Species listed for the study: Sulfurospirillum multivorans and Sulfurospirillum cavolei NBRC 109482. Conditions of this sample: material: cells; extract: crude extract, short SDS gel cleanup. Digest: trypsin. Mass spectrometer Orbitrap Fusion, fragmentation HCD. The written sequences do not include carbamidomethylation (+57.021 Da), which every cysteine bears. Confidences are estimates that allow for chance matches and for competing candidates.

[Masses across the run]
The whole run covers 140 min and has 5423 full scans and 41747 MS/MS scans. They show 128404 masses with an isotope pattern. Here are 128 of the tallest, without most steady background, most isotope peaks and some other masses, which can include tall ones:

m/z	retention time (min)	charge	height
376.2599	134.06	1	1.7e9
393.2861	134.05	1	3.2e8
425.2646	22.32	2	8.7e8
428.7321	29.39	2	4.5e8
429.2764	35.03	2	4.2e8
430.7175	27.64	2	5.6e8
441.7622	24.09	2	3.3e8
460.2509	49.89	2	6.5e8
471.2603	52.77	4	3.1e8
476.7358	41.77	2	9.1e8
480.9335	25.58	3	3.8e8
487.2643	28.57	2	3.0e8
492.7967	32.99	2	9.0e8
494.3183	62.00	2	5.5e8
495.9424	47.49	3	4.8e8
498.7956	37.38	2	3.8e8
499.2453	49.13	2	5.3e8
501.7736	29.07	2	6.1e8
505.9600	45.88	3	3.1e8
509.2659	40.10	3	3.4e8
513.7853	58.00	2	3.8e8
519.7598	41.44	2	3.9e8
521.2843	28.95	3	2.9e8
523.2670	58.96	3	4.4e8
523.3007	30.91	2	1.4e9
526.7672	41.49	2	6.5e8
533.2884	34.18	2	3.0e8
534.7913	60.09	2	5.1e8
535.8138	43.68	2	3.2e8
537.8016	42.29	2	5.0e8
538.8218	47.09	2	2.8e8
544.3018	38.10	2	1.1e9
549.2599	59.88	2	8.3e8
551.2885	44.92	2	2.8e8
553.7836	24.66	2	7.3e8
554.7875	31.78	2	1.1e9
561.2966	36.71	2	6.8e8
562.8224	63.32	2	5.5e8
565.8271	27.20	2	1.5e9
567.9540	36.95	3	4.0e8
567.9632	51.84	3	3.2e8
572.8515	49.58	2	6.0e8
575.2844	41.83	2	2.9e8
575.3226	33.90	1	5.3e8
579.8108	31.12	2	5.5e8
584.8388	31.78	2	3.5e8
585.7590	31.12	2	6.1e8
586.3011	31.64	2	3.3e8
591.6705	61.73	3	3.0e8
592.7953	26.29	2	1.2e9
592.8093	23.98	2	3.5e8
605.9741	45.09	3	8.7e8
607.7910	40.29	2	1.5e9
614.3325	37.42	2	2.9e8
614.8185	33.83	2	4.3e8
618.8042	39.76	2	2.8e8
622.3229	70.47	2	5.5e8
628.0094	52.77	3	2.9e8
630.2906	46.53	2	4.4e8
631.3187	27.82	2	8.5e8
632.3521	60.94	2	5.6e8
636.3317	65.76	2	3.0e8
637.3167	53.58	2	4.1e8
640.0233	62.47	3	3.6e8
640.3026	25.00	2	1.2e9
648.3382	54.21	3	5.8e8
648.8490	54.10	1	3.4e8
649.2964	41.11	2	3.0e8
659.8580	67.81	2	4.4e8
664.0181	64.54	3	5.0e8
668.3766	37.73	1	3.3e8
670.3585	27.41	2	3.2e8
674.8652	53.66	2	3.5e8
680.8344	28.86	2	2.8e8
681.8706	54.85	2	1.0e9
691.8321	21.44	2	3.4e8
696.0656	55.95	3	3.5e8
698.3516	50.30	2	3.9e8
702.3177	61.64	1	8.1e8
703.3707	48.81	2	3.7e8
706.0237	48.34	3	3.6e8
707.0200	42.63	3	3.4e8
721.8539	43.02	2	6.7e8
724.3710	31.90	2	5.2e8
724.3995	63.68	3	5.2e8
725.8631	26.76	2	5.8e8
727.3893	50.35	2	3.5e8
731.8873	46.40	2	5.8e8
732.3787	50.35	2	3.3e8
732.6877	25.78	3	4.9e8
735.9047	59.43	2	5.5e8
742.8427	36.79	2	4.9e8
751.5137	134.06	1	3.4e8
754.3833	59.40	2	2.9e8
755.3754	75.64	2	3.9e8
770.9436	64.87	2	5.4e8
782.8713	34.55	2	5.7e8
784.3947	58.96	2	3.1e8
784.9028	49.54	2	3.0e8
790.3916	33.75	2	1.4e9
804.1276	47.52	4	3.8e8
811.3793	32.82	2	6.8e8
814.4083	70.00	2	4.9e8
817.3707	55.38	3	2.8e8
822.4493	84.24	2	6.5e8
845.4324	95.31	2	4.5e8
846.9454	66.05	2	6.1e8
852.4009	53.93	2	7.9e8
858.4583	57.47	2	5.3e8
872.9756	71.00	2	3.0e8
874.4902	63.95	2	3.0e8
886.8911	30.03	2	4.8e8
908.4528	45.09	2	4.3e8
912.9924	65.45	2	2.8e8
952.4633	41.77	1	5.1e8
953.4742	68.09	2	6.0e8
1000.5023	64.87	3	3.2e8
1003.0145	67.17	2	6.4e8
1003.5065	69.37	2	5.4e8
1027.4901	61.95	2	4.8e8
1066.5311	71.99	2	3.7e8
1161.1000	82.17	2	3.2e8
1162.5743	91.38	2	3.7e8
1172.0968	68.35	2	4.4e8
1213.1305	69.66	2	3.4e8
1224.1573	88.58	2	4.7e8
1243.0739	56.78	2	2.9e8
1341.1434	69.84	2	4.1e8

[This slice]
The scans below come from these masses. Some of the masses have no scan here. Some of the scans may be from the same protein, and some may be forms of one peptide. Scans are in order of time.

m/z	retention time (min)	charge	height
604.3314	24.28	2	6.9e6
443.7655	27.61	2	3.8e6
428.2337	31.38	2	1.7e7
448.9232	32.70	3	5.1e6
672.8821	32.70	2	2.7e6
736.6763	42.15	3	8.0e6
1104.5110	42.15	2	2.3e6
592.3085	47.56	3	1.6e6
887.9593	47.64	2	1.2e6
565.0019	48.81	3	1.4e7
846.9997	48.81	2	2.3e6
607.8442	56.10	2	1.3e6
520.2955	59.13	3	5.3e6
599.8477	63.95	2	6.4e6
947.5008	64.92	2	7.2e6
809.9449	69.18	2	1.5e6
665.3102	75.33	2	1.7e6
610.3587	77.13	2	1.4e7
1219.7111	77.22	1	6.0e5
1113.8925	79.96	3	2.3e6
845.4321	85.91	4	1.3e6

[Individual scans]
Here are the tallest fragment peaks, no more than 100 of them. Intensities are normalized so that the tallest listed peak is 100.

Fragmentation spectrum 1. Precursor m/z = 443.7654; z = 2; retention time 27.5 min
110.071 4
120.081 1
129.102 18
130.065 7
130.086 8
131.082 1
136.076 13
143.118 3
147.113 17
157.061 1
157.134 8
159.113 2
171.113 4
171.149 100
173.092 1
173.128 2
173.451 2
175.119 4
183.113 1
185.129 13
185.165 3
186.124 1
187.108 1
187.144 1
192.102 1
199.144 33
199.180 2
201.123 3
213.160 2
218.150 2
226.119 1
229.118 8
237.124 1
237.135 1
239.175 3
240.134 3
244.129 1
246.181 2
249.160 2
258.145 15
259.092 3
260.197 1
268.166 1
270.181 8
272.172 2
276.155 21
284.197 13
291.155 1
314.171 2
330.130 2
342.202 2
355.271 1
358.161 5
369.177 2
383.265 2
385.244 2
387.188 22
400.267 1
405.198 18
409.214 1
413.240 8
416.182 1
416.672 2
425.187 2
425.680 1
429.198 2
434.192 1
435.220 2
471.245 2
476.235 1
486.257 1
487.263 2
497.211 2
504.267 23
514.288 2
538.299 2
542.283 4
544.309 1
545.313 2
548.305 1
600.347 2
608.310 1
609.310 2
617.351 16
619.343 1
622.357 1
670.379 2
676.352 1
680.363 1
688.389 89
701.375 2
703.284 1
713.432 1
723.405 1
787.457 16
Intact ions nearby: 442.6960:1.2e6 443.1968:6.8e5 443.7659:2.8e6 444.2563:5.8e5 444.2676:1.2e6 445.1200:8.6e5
Matches:
* VVALVEEK: 99%
Protein: Lipooligosaccharide nodulation factor exporter, NolG-like (SMUL_1712, A0AA86ANR0)
Annotated peaks: y_1-18 at 129.102, y_1-17 at 130.086, internal VA-28 at 143.118, y_1 at 147.113, internal AL-28 at 157.134, internal VA at 171.113, a_2 at 171.149, internal AL at 185.129, internal LV-28 at 185.165, b_2 at 199.144, internal VE-28 at 201.123, internal LV at 213.160, internal VE at 229.118, y_2-18 at 258.145, internal EE at 259.092, b_3 at 270.181, y_2 at 276.155, internal VAL at 284.197, internal LVE at 342.202, a_4 at 355.271, internal VEE at 358.161, b_4 at 383.265, y_3-18 at 387.188, y_3 at 405.198, internal ALVE at 413.240, internal LVEE at 471.245, y_4-18 at 486.257, y_4 at 504.267, y_5 at 617.351, y_6-18 at 670.379, y_6 at 688.389, y_7 at 787.457

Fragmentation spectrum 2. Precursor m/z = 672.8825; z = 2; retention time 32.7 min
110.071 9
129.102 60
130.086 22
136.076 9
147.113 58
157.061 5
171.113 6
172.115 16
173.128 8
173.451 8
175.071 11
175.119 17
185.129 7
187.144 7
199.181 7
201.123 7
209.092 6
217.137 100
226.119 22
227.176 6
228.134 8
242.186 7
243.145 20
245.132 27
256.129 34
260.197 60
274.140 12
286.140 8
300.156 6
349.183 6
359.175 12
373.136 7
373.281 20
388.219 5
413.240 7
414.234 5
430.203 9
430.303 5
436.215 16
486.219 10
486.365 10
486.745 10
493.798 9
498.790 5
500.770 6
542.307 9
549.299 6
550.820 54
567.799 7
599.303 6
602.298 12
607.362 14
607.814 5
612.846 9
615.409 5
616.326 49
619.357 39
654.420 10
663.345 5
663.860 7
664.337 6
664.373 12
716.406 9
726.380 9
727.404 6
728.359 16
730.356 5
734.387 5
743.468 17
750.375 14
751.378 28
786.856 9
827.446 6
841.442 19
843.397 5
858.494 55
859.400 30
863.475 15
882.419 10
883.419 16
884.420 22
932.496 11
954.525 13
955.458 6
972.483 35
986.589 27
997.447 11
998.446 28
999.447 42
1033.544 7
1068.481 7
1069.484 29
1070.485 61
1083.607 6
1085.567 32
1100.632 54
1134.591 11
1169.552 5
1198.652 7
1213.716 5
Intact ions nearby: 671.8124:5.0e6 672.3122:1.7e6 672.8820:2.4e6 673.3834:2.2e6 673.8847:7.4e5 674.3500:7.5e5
Matches:
* MINKDQEIIIK: 99%
Protein: Lipooligosaccharide nodulation factor exporter, NolG-like (SMUL_1712, A0AA86ANR0)
Annotated peaks: y_1-18 at 129.102, y_1-17 at 130.086, y_1 at 147.113, internal II-28 at 199.181, a_2 at 217.137, internal II at 227.176, internal IN at 228.134, y_2-18 at 242.186, internal NK at 243.145, b_2 at 245.132, y_2 at 260.197, b_3 at 359.175, internal DQE at 373.136, y_3 at 373.281, b_7^2 at 430.203, internal DQEI at 486.219, y_4 at 486.365, b_8^2 at 486.745, y_8^2 at 493.798, y_9-17^2 at 542.307, y_9^2 at 550.820, b_5 at 602.298, y_10^2 at 607.362, y_5 at 615.409, parent-17^2 at 664.373, b_6 at 730.356, y_6 at 743.468, y_7 at 858.494, b_7 at 859.400, b_8-17 at 955.458, b_8 at 972.483, y_8 at 986.589, y_9-17 at 1083.607, b_9 at 1085.567, y_9 at 1100.632, b_10 at 1198.652, y_10 at 1213.716

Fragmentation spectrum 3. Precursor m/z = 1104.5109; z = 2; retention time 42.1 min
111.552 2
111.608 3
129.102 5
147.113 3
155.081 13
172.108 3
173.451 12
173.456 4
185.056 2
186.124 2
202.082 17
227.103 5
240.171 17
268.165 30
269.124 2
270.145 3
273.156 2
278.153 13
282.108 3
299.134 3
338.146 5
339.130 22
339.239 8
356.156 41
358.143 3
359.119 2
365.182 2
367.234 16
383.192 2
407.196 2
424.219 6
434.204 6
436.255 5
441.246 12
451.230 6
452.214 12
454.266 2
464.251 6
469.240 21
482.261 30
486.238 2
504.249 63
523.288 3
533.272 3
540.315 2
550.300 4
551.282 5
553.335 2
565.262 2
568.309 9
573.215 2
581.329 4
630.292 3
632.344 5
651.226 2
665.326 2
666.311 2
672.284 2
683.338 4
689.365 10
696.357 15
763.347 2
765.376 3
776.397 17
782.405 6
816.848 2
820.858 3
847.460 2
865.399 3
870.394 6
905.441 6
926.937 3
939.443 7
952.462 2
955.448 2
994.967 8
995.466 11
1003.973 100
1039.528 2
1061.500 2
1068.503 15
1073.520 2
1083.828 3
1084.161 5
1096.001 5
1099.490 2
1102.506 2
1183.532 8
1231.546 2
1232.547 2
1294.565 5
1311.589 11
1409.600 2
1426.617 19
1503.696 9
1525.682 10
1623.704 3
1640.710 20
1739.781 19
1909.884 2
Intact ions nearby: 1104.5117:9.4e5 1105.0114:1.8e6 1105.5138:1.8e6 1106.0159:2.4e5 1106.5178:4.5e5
Matches:
* SNPGIVDVDQDYESGKPEMK: 99%
Protein: Lipooligosaccharide nodulation factor exporter, NolG-like (SMUL_1712, A0AA86ANR0)
Annotated peaks: y_1-18 at 129.102, y_1 at 147.113, internal PG at 155.081, b_2-17 at 185.056, internal GK at 186.124, b_2 at 202.082, internal PE at 227.103, internal PGI at 268.165, internal NPG at 269.124, internal SGK at 273.156, y_2 at 278.153, b_3-17 at 282.108, b_3 at 299.134, b_4-18 at 338.146, b_4-17 at 339.130, b_4 at 356.156, internal PEM at 358.143, internal DQD at 359.119, internal PGIV at 367.234, y_3 at 407.196, a_5 at 441.246, b_5-18 at 451.230, b_5-17 at 452.214, b_5 at 469.240, internal PGIVD at 482.261, y_4-18 at 486.238, y_4 at 504.249, a_6 at 540.315, b_6-18 at 550.300, b_6-17 at 551.282, b_6 at 568.309, internal PGIVDV at 581.329, y_5 at 632.344, b_7-18 at 665.326, b_7-17 at 666.311, b_7 at 683.338, y_6 at 689.365, y_13^2 at 763.347, b_8-17 at 765.376, y_7 at 776.397, b_8 at 782.405, y_14^2 at 820.858, y_15^2 at 870.394, y_8 at 905.441, y_16^2 at 926.937, y_17^2 at 955.448, y_18-18^2 at 994.967, y_18-17^2 at 995.466, y_18^2 at 1003.973, y_9 at 1068.503, parent-17^2 at 1096.001, y_10 at 1183.532, y_11-17 at 1294.565, y_11 at 1311.589, y_12-17 at 1409.600, y_12 at 1426.617, y_13 at 1525.682, y_14 at 1640.710, y_15 at 1739.781, y_17 at 1909.884

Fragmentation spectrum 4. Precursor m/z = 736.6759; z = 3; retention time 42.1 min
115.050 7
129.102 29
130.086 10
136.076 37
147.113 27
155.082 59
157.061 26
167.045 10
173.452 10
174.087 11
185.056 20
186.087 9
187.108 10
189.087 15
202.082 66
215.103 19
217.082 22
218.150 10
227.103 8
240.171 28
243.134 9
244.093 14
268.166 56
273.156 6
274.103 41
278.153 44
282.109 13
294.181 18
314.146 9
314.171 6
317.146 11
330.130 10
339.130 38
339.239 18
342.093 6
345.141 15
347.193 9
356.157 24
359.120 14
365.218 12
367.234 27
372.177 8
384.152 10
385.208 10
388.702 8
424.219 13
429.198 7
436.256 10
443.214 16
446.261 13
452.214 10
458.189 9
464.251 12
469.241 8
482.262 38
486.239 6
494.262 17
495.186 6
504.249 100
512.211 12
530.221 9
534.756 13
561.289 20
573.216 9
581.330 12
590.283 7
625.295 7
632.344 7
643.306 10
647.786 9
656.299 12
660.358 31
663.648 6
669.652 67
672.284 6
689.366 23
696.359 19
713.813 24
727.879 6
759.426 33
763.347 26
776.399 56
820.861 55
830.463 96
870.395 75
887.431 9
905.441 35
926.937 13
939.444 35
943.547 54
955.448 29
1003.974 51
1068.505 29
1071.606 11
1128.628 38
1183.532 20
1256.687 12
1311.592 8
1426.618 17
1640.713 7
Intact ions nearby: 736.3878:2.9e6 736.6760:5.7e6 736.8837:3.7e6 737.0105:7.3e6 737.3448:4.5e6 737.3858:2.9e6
The same neutral mass as scan 3, at another charge and at about the same time. The peaks in common include scan 3's y_12, y_13^2, y_14, y_14^2, y_15^2, y_16^2, y_17^2 and y_18^2.
Matches:
* SNPGIVDVDQDYESGKPEMK: 99%
Protein: Lipooligosaccharide nodulation factor exporter, NolG-like (SMUL_1712, A0AA86ANR0)
Annotated peaks: y_1-18 at 129.102, y_1-17 at 130.086, imm Y at 136.076, y_1 at 147.113, internal PG at 155.082, a_2 at 174.087, b_2-17 at 185.056, internal VD-28 at 187.108, internal ES-28 at 189.087, b_2 at 202.082, internal VD at 215.103, internal ES at 217.082, internal PE at 227.103, internal DQ at 244.093, internal PGI at 268.166, internal SGK at 273.156, internal ESG at 274.103, y_2 at 278.153, b_3-17 at 282.109, internal VDV at 314.171, internal DVD at 330.130, b_4-17 at 339.130, b_4 at 356.157, internal DQD at 359.120, internal PGIV at 367.234, internal GIVD at 385.208, y_7^2 at 388.702, internal VDVD at 429.198, b_5-17 at 452.214, internal DVDQ at 458.189, b_5 at 469.241, internal PGIVD at 482.262, y_4-18 at 486.239, y_4 at 504.249, y_9^2 at 534.756, internal PGIVDV at 581.330, y_5 at 632.344, y_11-17^2 at 647.786, y_11^2 at 656.299, y_18^3 at 669.652, y_6 at 689.366, y_12^2 at 713.813, y_13^2 at 763.347, y_7 at 776.399, y_14^2 at 820.861, y_15^2 at 870.395, y_8-18 at 887.431, y_8 at 905.441, y_16^2 at 926.937, y_17^2 at 955.448, y_18^2 at 1003.974, y_9 at 1068.505, y_10 at 1183.532, y_11 at 1311.592, y_12 at 1426.618, y_14 at 1640.713

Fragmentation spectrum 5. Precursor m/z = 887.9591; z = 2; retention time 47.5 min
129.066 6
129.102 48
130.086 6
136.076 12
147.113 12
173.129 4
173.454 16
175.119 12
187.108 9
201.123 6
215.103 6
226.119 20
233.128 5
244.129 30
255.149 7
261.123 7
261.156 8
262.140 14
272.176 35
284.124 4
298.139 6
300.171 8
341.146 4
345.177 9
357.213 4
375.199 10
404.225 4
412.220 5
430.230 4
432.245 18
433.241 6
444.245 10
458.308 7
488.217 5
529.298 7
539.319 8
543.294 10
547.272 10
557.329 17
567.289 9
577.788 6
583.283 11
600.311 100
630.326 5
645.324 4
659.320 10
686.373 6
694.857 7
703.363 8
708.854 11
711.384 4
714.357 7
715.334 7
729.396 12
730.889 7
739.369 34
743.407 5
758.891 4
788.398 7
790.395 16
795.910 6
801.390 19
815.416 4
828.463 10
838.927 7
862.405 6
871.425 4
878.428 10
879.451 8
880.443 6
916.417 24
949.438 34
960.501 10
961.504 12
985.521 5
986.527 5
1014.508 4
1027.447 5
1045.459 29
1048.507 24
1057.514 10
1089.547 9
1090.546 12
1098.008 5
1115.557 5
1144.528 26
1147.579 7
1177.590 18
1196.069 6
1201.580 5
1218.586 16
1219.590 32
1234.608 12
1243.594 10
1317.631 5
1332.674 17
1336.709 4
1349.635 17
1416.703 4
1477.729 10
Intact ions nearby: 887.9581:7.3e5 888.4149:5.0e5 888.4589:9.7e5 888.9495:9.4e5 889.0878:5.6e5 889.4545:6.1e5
Matches:
* VTDKIEEAVSGVDGIDK: 99%
Protein: Lipooligosaccharide nodulation factor exporter, NolG-like (SMUL_1712, A0AA86ANR0)
Annotated peaks: y_1-18 at 129.102, y_1-17 at 130.086, y_1 at 147.113, a_2 at 173.129, b_2 at 201.123, y_2-18 at 244.129, y_2 at 262.140, b_3-18 at 298.139, internal TDK at 345.177, y_3-18 at 357.213, y_4 at 432.245, b_4 at 444.245, b_5-18 at 539.319, y_5 at 547.272, b_5 at 557.329, b_6 at 686.373, y_7 at 703.363, y_8 at 790.395, b_7 at 815.416, parent-17^2 at 879.451, y_10 at 960.501, y_10 isotope at 961.504, b_9 at 985.521, b_9 isotope at 986.527, y_11 at 1089.547, y_11 isotope at 1090.546, y_12 at 1218.586

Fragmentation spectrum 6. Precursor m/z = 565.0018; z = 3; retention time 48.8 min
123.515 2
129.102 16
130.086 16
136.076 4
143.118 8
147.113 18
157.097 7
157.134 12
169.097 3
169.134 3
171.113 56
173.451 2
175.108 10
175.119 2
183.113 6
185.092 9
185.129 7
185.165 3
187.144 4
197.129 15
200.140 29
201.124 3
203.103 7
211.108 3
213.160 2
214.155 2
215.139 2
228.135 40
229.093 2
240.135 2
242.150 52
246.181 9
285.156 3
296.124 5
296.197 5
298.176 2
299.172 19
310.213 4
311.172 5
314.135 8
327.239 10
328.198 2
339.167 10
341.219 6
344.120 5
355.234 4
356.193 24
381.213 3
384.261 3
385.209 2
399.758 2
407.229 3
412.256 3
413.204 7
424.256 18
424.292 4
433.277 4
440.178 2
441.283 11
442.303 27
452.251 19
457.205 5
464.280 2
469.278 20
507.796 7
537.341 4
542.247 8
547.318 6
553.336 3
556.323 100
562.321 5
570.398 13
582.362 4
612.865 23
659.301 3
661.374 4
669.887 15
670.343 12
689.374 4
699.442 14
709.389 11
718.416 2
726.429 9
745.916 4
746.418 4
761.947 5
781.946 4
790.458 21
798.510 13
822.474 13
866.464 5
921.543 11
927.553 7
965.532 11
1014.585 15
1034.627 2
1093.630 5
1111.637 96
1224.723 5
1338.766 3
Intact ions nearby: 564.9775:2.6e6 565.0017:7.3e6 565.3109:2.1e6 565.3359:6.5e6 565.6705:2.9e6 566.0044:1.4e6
Matches:
* IGALNLPSEVEKPVVK: 99%
Protein: Lipooligosaccharide nodulation factor exporter, NolG-like (SMUL_1712, A0AA86ANR0)
Annotated peaks: y_1-18 at 129.102, y_1-17 at 130.086, a_2 at 143.118, y_1 at 147.113, internal PS-28 at 157.097, internal AL-28 at 157.134, internal PV-28 at 169.134, b_2 at 171.113, internal PS at 185.092, internal AL at 185.129, internal PV at 197.129, internal LN-28 at 200.140, a_3 at 214.155, internal LN at 228.135, b_3 at 242.150, y_2 at 246.181, internal PSE-18 at 296.124, internal PVV at 296.197, internal LPS at 298.176, internal ALN at 299.172, internal PSE at 314.135, y_3-18 at 327.239, y_6-18^2 at 341.219, b_4 at 355.234, internal GALN at 356.193, y_7^2 at 399.758, internal ALNL at 412.256, internal PSEV at 413.204, y_4-18 at 424.292, a_5 at 441.283, y_4 at 442.303, b_5-17 at 452.251, y_8^2 at 464.280, b_5 at 469.278, y_9^2 at 507.796, internal PSEVE at 542.247, y_10-18^2 at 547.318, y_10^2 at 556.323, y_5 at 570.398, b_6 at 582.362, y_11^2 at 612.865, y_12-17^2 at 661.374, y_12^2 at 669.887, internal PSEVEK at 670.343, y_6 at 699.442, y_13^2 at 726.429, y_14^2 at 761.947, y_15-17^2 at 781.946, y_15^2 at 790.458, y_7 at 798.510, y_8 at 927.553, y_9 at 1014.585, y_10-18 at 1093.630, y_10 at 1111.637, y_11 at 1224.723, y_12 at 1338.766

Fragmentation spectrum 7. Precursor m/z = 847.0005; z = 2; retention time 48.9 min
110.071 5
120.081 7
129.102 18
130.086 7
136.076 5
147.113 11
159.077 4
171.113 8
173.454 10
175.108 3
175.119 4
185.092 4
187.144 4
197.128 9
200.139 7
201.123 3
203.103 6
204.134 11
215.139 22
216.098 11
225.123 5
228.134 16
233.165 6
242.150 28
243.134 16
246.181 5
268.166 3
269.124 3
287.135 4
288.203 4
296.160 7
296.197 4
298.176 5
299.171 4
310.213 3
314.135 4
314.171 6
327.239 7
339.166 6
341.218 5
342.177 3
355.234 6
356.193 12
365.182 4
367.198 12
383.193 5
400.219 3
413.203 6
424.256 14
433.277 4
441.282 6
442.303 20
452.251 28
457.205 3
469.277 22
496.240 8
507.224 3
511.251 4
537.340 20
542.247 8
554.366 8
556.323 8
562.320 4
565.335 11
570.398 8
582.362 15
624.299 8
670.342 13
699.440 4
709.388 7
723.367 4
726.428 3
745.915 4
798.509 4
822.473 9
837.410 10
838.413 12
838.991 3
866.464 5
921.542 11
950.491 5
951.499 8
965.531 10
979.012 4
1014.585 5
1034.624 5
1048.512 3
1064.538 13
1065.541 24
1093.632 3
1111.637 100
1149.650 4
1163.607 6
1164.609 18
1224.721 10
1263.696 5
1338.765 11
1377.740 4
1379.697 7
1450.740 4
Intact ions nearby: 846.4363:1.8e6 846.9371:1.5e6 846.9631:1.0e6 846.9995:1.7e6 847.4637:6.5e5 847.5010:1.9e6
The same neutral mass as scan 6, at another charge and at about the same time. Recurring here: scan 6's y_6, y_7, y_9, y_10, y_10^2, y_11, y_12 and y_13^2.
Matches:
* IGALNLPSEVEKPVVK: 99%
Protein: Lipooligosaccharide nodulation factor exporter, NolG-like (SMUL_1712, A0AA86ANR0)
Annotated peaks: y_1-18 at 129.102, y_1-17 at 130.086, y_1 at 147.113, b_2 at 171.113, b_3 at 242.150, y_2 at 246.181, internal PVV at 296.197, internal LPS at 298.176, internal ALN at 299.171, internal PSE at 314.135, y_3-18 at 327.239, internal LNL at 341.218, b_4 at 355.234, internal GALN at 356.193, internal PSEV at 413.203, a_5 at 441.282, y_4 at 442.303, b_5-17 at 452.251, b_5 at 469.277, internal PSEVE at 542.247, a_6 at 554.366, y_10^2 at 556.323, b_6-17 at 565.335, y_5 at 570.398, b_6 at 582.362, internal PSEVEK at 670.342, y_6 at 699.440, y_13^2 at 726.428, y_7 at 798.509, y_9 at 1014.585, y_10-18 at 1093.632, y_10 at 1111.637, y_11 at 1224.721, y_12 at 1338.765
Probably mixed in: ELASQVNLNVQEYGK [z=2] - y_2 at 204.134, b_2 at 243.134, b_3 at 314.171, y_3 at 367.198, y_4 at 496.240, y_5 at 624.299, y_6 at 723.367, y_7 at 837.410, y_8 at 950.491, y_9 at 1064.538, y_10 at 1163.607

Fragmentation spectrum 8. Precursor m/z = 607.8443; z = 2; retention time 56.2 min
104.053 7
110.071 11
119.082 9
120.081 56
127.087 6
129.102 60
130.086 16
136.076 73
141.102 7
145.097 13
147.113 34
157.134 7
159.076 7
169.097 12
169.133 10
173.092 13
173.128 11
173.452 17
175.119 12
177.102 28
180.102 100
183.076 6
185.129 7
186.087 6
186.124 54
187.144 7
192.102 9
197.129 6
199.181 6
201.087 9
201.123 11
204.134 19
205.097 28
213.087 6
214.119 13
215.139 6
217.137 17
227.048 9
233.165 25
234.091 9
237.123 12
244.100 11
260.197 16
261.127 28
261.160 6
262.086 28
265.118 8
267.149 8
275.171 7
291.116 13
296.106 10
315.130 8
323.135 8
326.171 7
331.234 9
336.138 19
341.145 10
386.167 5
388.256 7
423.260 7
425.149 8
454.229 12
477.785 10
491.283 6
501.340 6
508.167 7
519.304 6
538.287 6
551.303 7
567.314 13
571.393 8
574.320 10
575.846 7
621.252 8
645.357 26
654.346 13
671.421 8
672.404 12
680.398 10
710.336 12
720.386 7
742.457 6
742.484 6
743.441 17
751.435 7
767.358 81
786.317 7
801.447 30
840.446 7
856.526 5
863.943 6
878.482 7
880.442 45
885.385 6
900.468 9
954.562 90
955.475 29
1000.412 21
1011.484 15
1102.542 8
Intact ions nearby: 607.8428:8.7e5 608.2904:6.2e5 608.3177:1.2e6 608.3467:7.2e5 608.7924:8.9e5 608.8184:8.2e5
Matches:
* IM[Oxidation]PDLQLLAGK: 90%
Protein: Lipooligosaccharide nodulation factor exporter, NolG-like (SMUL_1712, A0AA86ANR0)
Annotated peaks: imm M at 104.053, y_1-18 at 129.102, y_1-17 at 130.086, y_1 at 147.113, y_2-18 at 186.124, b_2-64 at 197.129, y_2 at 204.134, b_2 at 261.127, y_3 at 275.171, y_4 at 388.256, y_9^2 at 477.785, y_5 at 501.340, y_10-64^2 at 519.304, y_10^2 at 551.303, parent-64^2 at 575.846, y_7 at 742.484, y_9 at 954.562
Probably mixed in: LFDSVYSLSGK [z=2] - b_2 at 261.160, y_5 at 491.283, y_6 at 654.346, y_8 at 840.446, y_9 at 955.475, y_10 at 1102.542

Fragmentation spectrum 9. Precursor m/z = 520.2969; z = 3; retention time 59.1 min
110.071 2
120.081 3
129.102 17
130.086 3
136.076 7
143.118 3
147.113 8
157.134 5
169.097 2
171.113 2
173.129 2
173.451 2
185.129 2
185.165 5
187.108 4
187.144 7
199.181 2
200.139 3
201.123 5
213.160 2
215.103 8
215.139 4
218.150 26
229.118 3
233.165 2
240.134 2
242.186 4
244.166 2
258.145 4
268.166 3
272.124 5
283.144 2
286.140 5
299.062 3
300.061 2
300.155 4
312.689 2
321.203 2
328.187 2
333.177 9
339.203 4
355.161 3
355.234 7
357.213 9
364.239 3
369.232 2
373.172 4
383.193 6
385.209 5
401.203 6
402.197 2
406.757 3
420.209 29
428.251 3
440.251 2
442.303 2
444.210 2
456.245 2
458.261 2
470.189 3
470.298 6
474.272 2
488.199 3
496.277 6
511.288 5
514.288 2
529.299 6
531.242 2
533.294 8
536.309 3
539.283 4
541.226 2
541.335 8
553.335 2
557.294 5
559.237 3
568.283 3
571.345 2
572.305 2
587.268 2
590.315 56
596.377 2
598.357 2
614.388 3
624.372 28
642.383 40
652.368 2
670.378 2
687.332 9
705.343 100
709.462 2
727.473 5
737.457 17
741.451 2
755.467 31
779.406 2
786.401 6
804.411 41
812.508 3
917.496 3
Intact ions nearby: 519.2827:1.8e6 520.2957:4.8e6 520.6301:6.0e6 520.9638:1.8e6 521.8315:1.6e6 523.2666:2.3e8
Matches:
* LKDIATIVDGLSDAK: 99%
Protein: Lipooligosaccharide nodulation factor exporter, NolG-like (SMUL_1712, A0AA86ANR0)
Annotated peaks: y_1-18 at 129.102, y_1-17 at 130.086, internal GL-28 at 143.118, y_1 at 147.113, internal IA-28 at 157.134, internal GL at 171.113, internal IA at 185.129, internal IV-28 at 185.165, internal VD-28 at 187.108, internal TI-28 at 187.144, y_2-18 at 200.139, y_2-17 at 201.123, internal IV at 213.160, internal VD at 215.103, internal TI at 215.139, y_2 at 218.150, internal DI at 229.118, b_2 at 242.186, y_5-18^2 at 258.145, internal VDG at 272.124, internal DGL at 286.140, internal DIA at 300.155, b_6-18^2 at 312.689, internal IVD at 328.187, y_3 at 333.177, b_3-18 at 339.203, b_3 at 357.213, b_7-18^2 at 369.232, internal DGLS at 373.172, internal IVDG at 385.209, internal DIAT at 401.203, y_4-18 at 402.197, y_4 at 420.209, internal KDIA at 428.251, a_4 at 442.303, b_4 at 470.298, parent-18^3 at 514.288, y_5 at 533.294, b_5 at 541.335, y_6-18 at 572.305, y_6 at 590.315, a_6 at 614.388, b_6-18 at 624.372, b_6 at 642.383, y_7-18 at 687.332, y_7 at 705.343, a_7 at 727.473, b_7-18 at 737.457, b_7 at 755.467, y_8-18 at 786.401, y_8 at 804.411, y_9 at 917.496

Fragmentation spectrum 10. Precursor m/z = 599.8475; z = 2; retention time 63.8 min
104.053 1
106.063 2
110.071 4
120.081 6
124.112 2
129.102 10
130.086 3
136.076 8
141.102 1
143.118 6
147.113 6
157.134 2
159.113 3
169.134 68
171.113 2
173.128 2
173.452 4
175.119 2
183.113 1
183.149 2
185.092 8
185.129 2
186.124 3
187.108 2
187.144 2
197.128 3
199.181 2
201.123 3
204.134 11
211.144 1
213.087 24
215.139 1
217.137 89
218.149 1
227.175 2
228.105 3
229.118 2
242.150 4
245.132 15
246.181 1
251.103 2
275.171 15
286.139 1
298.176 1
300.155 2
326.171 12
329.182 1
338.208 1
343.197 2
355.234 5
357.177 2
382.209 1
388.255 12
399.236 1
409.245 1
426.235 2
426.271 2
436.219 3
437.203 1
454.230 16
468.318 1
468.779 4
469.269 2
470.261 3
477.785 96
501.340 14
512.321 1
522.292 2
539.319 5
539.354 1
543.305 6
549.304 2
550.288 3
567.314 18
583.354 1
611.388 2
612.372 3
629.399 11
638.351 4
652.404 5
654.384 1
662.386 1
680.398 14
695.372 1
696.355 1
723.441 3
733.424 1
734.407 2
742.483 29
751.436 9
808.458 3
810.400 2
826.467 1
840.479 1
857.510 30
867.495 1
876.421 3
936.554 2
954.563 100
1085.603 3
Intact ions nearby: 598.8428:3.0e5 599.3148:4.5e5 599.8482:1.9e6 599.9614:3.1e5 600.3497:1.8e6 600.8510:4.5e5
Relative to scan 8, this peptide measures about 15.99 Da lighter. Shared peaks include that scan's y_1, y_2, y_3, y_4, y_5, y_7, y_9 and y_9^2. Moved by the same mass, divided by the ion's charge: that scan's b_2 to 245.132, y_10^2 to 543.305.
Matches:
* IMPDLQLLAGK: 99%
Protein: Lipooligosaccharide nodulation factor exporter, NolG-like (SMUL_1712, A0AA86ANR0)
Annotated peaks: imm M at 104.053, y_1-18 at 129.102, y_1-17 at 130.086, y_1 at 147.113, internal LA-28 at 157.134, internal PD-28 at 185.092, internal LA at 185.129, y_2-18 at 186.124, y_2-17 at 187.108, internal LL-28 at 199.181, internal DL-28 at 201.123, y_2 at 204.134, internal PD at 213.087, a_2 at 217.137, internal LL at 227.175, internal DL at 229.118, internal LQ at 242.150, b_2 at 245.132, y_3 at 275.171, internal PDL at 326.171, internal LQL at 355.234, internal DLQ at 357.177, y_4 at 388.255, internal QLLA at 426.271, internal PDLQ at 454.230, internal LQLL at 468.318, y_9-18^2 at 468.779, y_9-17^2 at 469.269, internal DLQL at 470.261, y_9^2 at 477.785, y_5 at 501.340, y_10^2 at 543.305, internal PDLQL at 567.314, y_6-17 at 612.372, y_6 at 629.399, internal PDLQLL at 680.398, y_7 at 742.483, y_8-17 at 840.479, y_8 at 857.510, y_9-18 at 936.554, y_9 at 954.563, y_10 at 1085.603

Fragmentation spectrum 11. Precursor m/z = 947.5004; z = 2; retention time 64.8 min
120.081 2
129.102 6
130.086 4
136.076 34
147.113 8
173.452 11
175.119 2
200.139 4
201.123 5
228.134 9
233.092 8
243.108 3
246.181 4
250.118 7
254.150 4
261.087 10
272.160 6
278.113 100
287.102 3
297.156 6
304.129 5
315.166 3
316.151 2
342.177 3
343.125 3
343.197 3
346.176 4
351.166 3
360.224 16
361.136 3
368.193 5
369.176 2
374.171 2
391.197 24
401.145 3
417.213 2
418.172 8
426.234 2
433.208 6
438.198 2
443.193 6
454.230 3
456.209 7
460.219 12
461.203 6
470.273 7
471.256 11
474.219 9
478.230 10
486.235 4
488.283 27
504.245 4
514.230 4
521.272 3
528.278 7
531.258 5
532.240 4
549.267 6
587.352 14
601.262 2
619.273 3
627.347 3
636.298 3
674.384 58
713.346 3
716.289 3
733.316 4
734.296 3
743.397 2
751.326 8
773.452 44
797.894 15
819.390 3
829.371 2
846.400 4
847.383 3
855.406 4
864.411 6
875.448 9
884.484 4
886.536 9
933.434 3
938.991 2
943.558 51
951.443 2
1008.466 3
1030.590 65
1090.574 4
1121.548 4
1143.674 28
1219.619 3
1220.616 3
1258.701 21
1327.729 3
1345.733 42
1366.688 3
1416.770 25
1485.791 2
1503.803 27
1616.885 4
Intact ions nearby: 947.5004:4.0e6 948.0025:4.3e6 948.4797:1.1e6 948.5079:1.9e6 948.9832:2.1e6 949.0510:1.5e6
Matches:
* YNLSASDLSGIVSVQNVK: 99%
Protein: Lipooligosaccharide nodulation factor exporter, NolG-like (SMUL_1712, A0AA86ANR0)
Annotated peaks: y_1-18 at 129.102, y_1-17 at 130.086, imm Y at 136.076, y_1 at 147.113, internal NL-28 at 200.139, internal LS at 201.123, internal NL at 228.134, internal QN at 243.108, y_2 at 246.181, a_2 at 250.118, internal LSA-18 at 254.150, b_2-17 at 261.087, internal LSA at 272.160, b_2 at 278.113, internal NLS-18 at 297.156, internal NLS at 315.166, internal SDL at 316.151, internal VQN at 342.177, y_3-17 at 343.197, y_3 at 360.224, internal SASD at 361.136, b_3-17 at 374.171, b_3 at 391.197, b_4-18 at 460.219, b_4-17 at 461.203, y_4-18 at 470.273, y_4-17 at 471.256, b_4 at 478.230, y_4 at 488.283, a_5 at 521.272, b_5-18 at 531.258, b_5-17 at 532.240, b_5 at 549.267, y_5 at 587.352, b_6-17 at 619.273, b_6 at 636.298, y_6 at 674.384, b_7-18 at 733.316, b_7-17 at 734.296, y_15-18^2 at 743.397, b_7 at 751.326, y_7 at 773.452, b_8-18 at 846.400, b_8-17 at 847.383, b_8 at 864.411, y_8 at 886.536, b_9-18 at 933.434, parent-17^2 at 938.991, y_9 at 943.558, b_9 at 951.443, b_10 at 1008.466, y_10 at 1030.590, b_11 at 1121.548, y_11 at 1143.674, b_12 at 1220.616, y_12 at 1258.701, y_13-18 at 1327.729, y_13 at 1345.733, y_14 at 1416.770, y_15-18 at 1485.791, y_15 at 1503.803, y_16 at 1616.885

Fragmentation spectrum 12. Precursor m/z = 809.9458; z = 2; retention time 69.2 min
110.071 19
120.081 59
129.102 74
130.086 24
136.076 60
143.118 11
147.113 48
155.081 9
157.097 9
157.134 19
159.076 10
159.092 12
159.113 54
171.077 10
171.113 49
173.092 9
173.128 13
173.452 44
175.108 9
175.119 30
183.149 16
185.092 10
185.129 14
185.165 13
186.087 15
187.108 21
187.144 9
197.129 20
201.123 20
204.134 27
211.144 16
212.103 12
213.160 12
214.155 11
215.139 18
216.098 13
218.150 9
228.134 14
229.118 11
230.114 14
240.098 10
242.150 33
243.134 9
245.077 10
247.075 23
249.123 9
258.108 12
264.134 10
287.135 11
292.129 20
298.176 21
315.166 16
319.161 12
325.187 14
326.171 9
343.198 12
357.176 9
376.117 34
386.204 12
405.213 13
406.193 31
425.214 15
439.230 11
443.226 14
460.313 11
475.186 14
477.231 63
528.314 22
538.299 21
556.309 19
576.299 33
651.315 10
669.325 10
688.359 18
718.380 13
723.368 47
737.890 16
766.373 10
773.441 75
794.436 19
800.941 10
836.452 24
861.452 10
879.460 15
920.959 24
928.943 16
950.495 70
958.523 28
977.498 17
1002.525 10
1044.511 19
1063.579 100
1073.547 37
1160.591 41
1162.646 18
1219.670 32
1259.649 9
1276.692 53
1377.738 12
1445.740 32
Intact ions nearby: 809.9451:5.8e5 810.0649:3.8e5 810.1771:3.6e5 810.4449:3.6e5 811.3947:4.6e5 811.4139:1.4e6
Matches:
* LGATGGVINLFVASDGK: 99%
Protein: Lipooligosaccharide nodulation factor exporter, NolG-like (SMUL_1712, A0AA86ANR0)
Annotated peaks: imm F at 120.081, y_1-18 at 129.102, y_1-17 at 130.086, a_2 at 143.118, y_1 at 147.113, b_2 at 171.113, y_2-17 at 187.108, y_2 at 204.134, internal GAT-18 at 212.103, a_3 at 214.155, internal TGG at 216.098, internal GAT at 230.114, b_3 at 242.150, internal GATG at 287.135, internal TGGV at 315.166, y_3 at 319.161, b_4-18 at 325.187, b_4 at 343.198, y_4 at 406.193, b_6-18 at 439.230, y_5 at 477.231, a_7 at 528.314, b_7-18 at 538.299, b_7 at 556.309, y_6 at 576.299, y_7 at 723.368, parent-18^2 at 800.941, y_8 at 836.452, y_9 at 950.495, y_10 at 1063.579, y_11 at 1162.646, y_12 at 1219.670, y_13 at 1276.692, y_14 at 1377.738
Probably mixed in: QYIYTPLVSTSVDGQPSESLLK [z=3] - b_2 at 292.129, b_3 at 405.213, y_4 at 460.313, b_5 at 669.325, b_6 at 766.373, y_7 at 773.441, b_7 at 879.460, y_9 at 958.523, y_10 at 1073.547, y_12 at 1259.649

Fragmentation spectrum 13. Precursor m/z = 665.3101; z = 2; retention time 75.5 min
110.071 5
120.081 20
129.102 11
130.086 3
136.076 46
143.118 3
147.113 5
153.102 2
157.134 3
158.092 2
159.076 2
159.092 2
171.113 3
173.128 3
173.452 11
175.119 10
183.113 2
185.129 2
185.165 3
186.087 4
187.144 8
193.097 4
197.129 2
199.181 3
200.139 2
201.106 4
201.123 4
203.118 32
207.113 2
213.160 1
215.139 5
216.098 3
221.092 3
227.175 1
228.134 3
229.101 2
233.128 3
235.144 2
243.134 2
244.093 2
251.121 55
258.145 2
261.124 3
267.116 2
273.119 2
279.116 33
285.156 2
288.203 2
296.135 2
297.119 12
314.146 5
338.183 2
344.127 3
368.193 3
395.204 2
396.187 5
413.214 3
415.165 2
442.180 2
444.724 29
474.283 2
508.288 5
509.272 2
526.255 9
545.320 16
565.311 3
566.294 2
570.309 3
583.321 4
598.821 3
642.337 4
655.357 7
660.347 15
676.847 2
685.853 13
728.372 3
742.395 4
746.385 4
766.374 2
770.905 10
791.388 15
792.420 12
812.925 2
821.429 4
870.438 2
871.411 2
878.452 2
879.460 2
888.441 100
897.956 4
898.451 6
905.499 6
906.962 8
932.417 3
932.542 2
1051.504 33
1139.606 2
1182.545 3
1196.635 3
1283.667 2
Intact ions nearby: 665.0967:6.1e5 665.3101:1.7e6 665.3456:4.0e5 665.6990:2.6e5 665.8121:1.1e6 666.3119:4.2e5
Matches:
* FMYPMDAWLR: 99%
Protein: Lipooligosaccharide nodulation factor exporter, NolG-like (SMUL_1712, A0AA86ANR0)
Annotated peaks: imm F at 120.081, imm Y at 136.076, y_1-17 at 158.092, imm W at 159.092, y_1 at 175.119, internal PM-28 at 201.106, internal PM at 229.101, internal YP-28 at 233.128, a_2 at 251.121, internal YP at 261.124, b_2 at 279.116, y_2 at 288.203, internal PMD at 344.127, internal PMDA at 415.165, b_3 at 442.180, y_7^2 at 444.724, y_3 at 474.283, y_8^2 at 526.255, y_4 at 545.320, y_5-18 at 642.337, y_5 at 660.347, y_6 at 791.388, y_7-18 at 870.438, y_7-17 at 871.411, y_7 at 888.441, y_8 at 1051.504, y_9 at 1182.545
Probably mixed in: QGQVIGYVGNTGLSSGPHLHFGLYR [z=4] - b_2 at 186.087, b_3 at 314.146, y_2 at 338.183, b_4 at 413.214, y_4 at 508.288, b_6 at 583.321, y_5 at 655.357, b_7 at 746.385, y_6 at 792.420, y_7 at 905.499, y_9 at 1139.606, y_10 at 1196.635, y_11 at 1283.667

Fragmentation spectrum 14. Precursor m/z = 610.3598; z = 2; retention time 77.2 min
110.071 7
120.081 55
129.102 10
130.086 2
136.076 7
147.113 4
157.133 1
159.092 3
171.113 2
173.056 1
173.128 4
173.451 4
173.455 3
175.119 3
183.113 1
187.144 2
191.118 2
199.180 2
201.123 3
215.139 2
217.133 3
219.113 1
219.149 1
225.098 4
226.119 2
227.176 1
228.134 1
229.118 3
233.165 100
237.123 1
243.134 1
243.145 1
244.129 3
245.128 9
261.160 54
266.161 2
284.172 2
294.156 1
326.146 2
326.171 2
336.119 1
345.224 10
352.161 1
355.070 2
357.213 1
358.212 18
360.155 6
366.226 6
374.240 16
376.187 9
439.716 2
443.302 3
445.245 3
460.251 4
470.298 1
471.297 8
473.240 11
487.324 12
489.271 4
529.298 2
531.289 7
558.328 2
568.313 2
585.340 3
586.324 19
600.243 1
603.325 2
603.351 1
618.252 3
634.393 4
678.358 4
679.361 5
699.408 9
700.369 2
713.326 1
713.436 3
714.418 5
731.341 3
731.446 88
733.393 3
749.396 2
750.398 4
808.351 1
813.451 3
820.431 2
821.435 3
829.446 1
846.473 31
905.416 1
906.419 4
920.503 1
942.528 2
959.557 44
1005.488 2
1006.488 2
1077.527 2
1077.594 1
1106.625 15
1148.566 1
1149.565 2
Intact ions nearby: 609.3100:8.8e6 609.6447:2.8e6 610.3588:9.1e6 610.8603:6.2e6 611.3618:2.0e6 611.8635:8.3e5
Matches:
* IFLDPFLLNK: 99%
Protein: Lipooligosaccharide nodulation factor exporter, NolG-like (SMUL_1712, A0AA86ANR0)
Annotated peaks: imm F at 120.081, y_1-18 at 129.102, y_1-17 at 130.086, y_1 at 147.113, internal LL-28 at 199.180, internal LD-28 at 201.123, internal PF-28 at 217.133, internal LL at 227.176, internal LN at 228.134, internal LD at 229.118, a_2 at 233.165, y_2-18 at 243.145, y_2-17 at 244.129, internal PF at 245.128, b_2 at 261.160, internal LDP at 326.171, y_3-17 at 357.213, internal PFL at 358.212, internal DPF at 360.155, y_6^2 at 366.226, b_3 at 374.240, internal FLD at 376.187, y_4-17 at 470.298, internal PFLL at 471.297, internal FLDP at 473.240, y_4 at 487.324, b_4 at 489.271, a_5 at 558.328, b_5-18 at 568.313, internal PFLLN at 585.340, b_5 at 586.324, y_5 at 634.393, y_6-17 at 714.418, y_6 at 731.446, b_6 at 733.393, y_7-17 at 829.446, b_7 at 846.473, y_8-17 at 942.528, b_8 at 959.557, y_9 at 1106.625

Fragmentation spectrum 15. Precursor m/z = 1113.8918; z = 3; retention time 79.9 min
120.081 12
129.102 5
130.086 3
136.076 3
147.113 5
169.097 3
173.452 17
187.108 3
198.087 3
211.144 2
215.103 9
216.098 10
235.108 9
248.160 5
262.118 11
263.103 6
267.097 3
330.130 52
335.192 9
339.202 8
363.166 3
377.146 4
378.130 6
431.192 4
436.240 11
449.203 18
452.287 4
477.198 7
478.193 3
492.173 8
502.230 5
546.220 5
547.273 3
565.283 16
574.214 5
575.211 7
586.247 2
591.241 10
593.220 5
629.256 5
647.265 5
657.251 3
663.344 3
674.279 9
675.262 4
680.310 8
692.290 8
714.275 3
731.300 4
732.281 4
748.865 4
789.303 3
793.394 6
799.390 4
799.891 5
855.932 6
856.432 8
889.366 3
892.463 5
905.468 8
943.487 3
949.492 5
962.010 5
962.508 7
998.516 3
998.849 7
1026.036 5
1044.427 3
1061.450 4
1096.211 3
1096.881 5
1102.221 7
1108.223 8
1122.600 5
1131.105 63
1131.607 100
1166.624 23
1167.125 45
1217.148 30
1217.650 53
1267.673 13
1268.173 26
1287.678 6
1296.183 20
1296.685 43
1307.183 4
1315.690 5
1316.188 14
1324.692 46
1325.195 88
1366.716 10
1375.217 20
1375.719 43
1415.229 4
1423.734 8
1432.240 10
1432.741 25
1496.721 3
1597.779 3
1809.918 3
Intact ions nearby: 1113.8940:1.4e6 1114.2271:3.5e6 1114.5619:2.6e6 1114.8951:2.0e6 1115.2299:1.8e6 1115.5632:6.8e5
Matches:
* VDDFNTGGTTAPLQIVLTGDRFEVLDETSTK: 98%
Protein: Lipooligosaccharide nodulation factor exporter, NolG-like (SMUL_1712, A0AA86ANR0)
Annotated peaks: imm F at 120.081, y_1-18 at 129.102, y_1-17 at 130.086, y_1 at 147.113, internal AP at 169.097, a_2 at 187.108, internal NT-18 at 198.087, internal PL at 211.144, b_2 at 215.103, internal NT at 216.098, internal DF-28 at 235.108, y_2 at 248.160, internal FN at 262.118, internal DF at 263.103, b_3 at 330.130, y_3 at 335.192, internal PLQ at 339.202, internal FNT at 363.166, internal DFN at 377.146, internal DDF at 378.130, y_4 at 436.240, a_4 at 449.203, internal PLQI at 452.287, b_4 at 477.198, internal DFNT at 478.193, internal DDFN at 492.173, y_5-18 at 547.273, y_5 at 565.283, b_5-17 at 574.214, b_5 at 591.241, b_6-18 at 674.279, b_6-17 at 675.262, y_6 at 680.310, b_6 at 692.290, b_7-18 at 731.300, b_7-17 at 732.281, y_13^2 at 748.865, b_8-17 at 789.303, y_7 at 793.394, y_14^2 at 799.390, y_14^2 isotope at 799.891, y_15^2 at 855.932, y_15^2 isotope at 856.432, b_9-18 at 889.366, y_8 at 892.463, y_16^2 at 905.468, y_17^2 at 962.010, y_17^2 isotope at 962.508, y_18^2 at 1026.036, b_11-18 at 1061.450, parent-17^3 at 1108.223, y_20-17^2 at 1122.600, y_20^2 at 1131.105, y_20^2 isotope at 1131.607, y_21^2 at 1166.624, y_21^2 isotope at 1167.125, y_22^2 at 1217.148, y_22^2 isotope at 1217.650, y_23^2 at 1267.673, y_23^2 isotope at 1268.173, y_24-17^2 at 1287.678, y_24^2 at 1296.183, y_24^2 isotope at 1296.685, y_25-18^2 at 1315.690, y_25-17^2 at 1316.188, y_26-17^2 at 1366.716, y_26^2 at 1375.217, y_26^2 isotope at 1375.719, y_27-17^2 at 1423.734, y_27^2 at 1432.240, y_27^2 isotope at 1432.741, y_13 at 1496.721, y_14 at 1597.779, y_16 at 1809.918

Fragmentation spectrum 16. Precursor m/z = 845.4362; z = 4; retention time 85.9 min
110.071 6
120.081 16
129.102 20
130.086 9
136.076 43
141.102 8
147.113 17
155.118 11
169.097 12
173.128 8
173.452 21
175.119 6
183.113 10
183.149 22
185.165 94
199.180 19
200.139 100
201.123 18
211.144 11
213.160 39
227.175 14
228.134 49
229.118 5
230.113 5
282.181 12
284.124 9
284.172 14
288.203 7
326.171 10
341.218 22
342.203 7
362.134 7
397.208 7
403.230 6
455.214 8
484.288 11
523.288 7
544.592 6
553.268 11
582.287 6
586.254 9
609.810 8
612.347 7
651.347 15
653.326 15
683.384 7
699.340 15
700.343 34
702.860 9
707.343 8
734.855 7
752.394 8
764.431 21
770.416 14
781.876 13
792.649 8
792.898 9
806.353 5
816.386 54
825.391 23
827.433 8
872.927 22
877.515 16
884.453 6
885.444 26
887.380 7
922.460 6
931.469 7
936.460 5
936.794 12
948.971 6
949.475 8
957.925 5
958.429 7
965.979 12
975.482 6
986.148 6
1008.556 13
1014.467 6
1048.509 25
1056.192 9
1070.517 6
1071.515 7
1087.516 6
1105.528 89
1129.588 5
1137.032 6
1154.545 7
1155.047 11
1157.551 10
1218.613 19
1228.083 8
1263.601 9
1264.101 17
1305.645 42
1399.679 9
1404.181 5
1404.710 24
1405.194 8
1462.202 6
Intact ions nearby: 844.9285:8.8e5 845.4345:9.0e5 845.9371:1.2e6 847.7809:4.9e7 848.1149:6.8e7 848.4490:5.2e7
Matches:
* VIPIDEMLKGDASIEYSIVSIGYDSAQSIHK: 99%
Protein: Lipooligosaccharide nodulation factor exporter, NolG-like (SMUL_1712, A0AA86ANR0)
Annotated peaks: imm H at 110.071, y_1-18 at 129.102, y_1-17 at 130.086, imm Y at 136.076, y_1 at 147.113, a_2 at 185.165, b_2 at 213.160, y_2 at 284.172, internal PID at 326.171, internal PIDE at 455.214, y_4 at 484.288, y_10^2 at 553.268, internal PIDEM at 586.254, y_11^2 at 609.810, y_5 at 612.347, y_12^2 at 653.326, y_6 at 683.384, internal PIDEML at 699.340, y_13^2 at 702.860, y_7 at 770.416, y_16^2 at 884.453, y_8 at 885.444, b_17-18^2 at 922.460, b_17^2 at 931.469, y_17^2 at 948.971, y_17^2 isotope at 949.475, y_27^3 at 986.148, y_9 at 1048.509, y_29^3 at 1056.192, y_10-18 at 1087.516, y_10 at 1105.528, y_11 at 1218.613, y_12 at 1305.645, y_13 at 1404.710

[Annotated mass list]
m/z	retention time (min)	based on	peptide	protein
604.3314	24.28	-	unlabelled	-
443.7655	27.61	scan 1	VVALVEEK	Lipooligosaccharide nodulation factor exporter, NolG-like (A0AA86ANR0)
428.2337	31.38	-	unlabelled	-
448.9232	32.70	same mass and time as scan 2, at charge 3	MINKDQEIIIK	Lipooligosaccharide nodulation factor exporter, NolG-like (A0AA86ANR0)
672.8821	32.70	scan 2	MINKDQEIIIK	Lipooligosaccharide nodulation factor exporter, NolG-like (A0AA86ANR0)
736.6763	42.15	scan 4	SNPGIVDVDQDYESGKPEMK	Lipooligosaccharide nodulation factor exporter, NolG-like (A0AA86ANR0)
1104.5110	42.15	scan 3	SNPGIVDVDQDYESGKPEMK	Lipooligosaccharide nodulation factor exporter, NolG-like (A0AA86ANR0)
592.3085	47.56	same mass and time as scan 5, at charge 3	VTDKIEEAVSGVDGIDK	Lipooligosaccharide nodulation factor exporter, NolG-like (A0AA86ANR0)
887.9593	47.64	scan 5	VTDKIEEAVSGVDGIDK	Lipooligosaccharide nodulation factor exporter, NolG-like (A0AA86ANR0)
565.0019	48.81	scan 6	IGALNLPSEVEKPVVK	Lipooligosaccharide nodulation factor exporter, NolG-like (A0AA86ANR0)
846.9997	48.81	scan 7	IGALNLPSEVEKPVVK	Lipooligosaccharide nodulation factor exporter, NolG-like (A0AA86ANR0)
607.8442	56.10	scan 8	IM[Oxidation]PDLQLLAGK	Lipooligosaccharide nodulation factor exporter, NolG-like (A0AA86ANR0)
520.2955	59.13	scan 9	LKDIATIVDGLSDAK	Lipooligosaccharide nodulation factor exporter, NolG-like (A0AA86ANR0)
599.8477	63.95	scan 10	IMPDLQLLAGK	Lipooligosaccharide nodulation factor exporter, NolG-like (A0AA86ANR0)
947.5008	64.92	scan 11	YNLSASDLSGIVSVQNVK	Lipooligosaccharide nodulation factor exporter, NolG-like (A0AA86ANR0)
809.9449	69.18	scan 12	LGATGGVINLFVASDGK	Lipooligosaccharide nodulation factor exporter, NolG-like (A0AA86ANR0)
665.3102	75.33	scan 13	FMYPMDAWLR	Lipooligosaccharide nodulation factor exporter, NolG-like (A0AA86ANR0)
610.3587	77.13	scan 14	IFLDPFLLNK	Lipooligosaccharide nodulation factor exporter, NolG-like (A0AA86ANR0)
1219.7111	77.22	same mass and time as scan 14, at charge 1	IFLDPFLLNK	Lipooligosaccharide nodulation factor exporter, NolG-like (A0AA86ANR0)
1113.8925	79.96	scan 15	VDDFNTGGTTAPLQIVLTGDRFEVLDETSTK	Lipooligosaccharide nodulation factor exporter, NolG-like (A0AA86ANR0)
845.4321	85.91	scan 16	VIPIDEMLKGDASIEYSIVSIGYDSAQSIHK	Lipooligosaccharide nodulation factor exporter, NolG-like (A0AA86ANR0)

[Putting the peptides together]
- Scans 1, 2, 3, 4, 5, 6, 7, 8, 9, 10, 11, 12, 13, 14, 15 and 16: 13 peptides of Lipooligosaccharide nodulation factor exporter, NolG-like (SMUL_1712, A0AA86ANR0). These scans cover residues 61-77, 110-125, 127-143, 181-208, 214-224, 246-260, 293-303, 564-594, 635-665, 672-691, 803-810 and 991-1000 of its 1008 residues.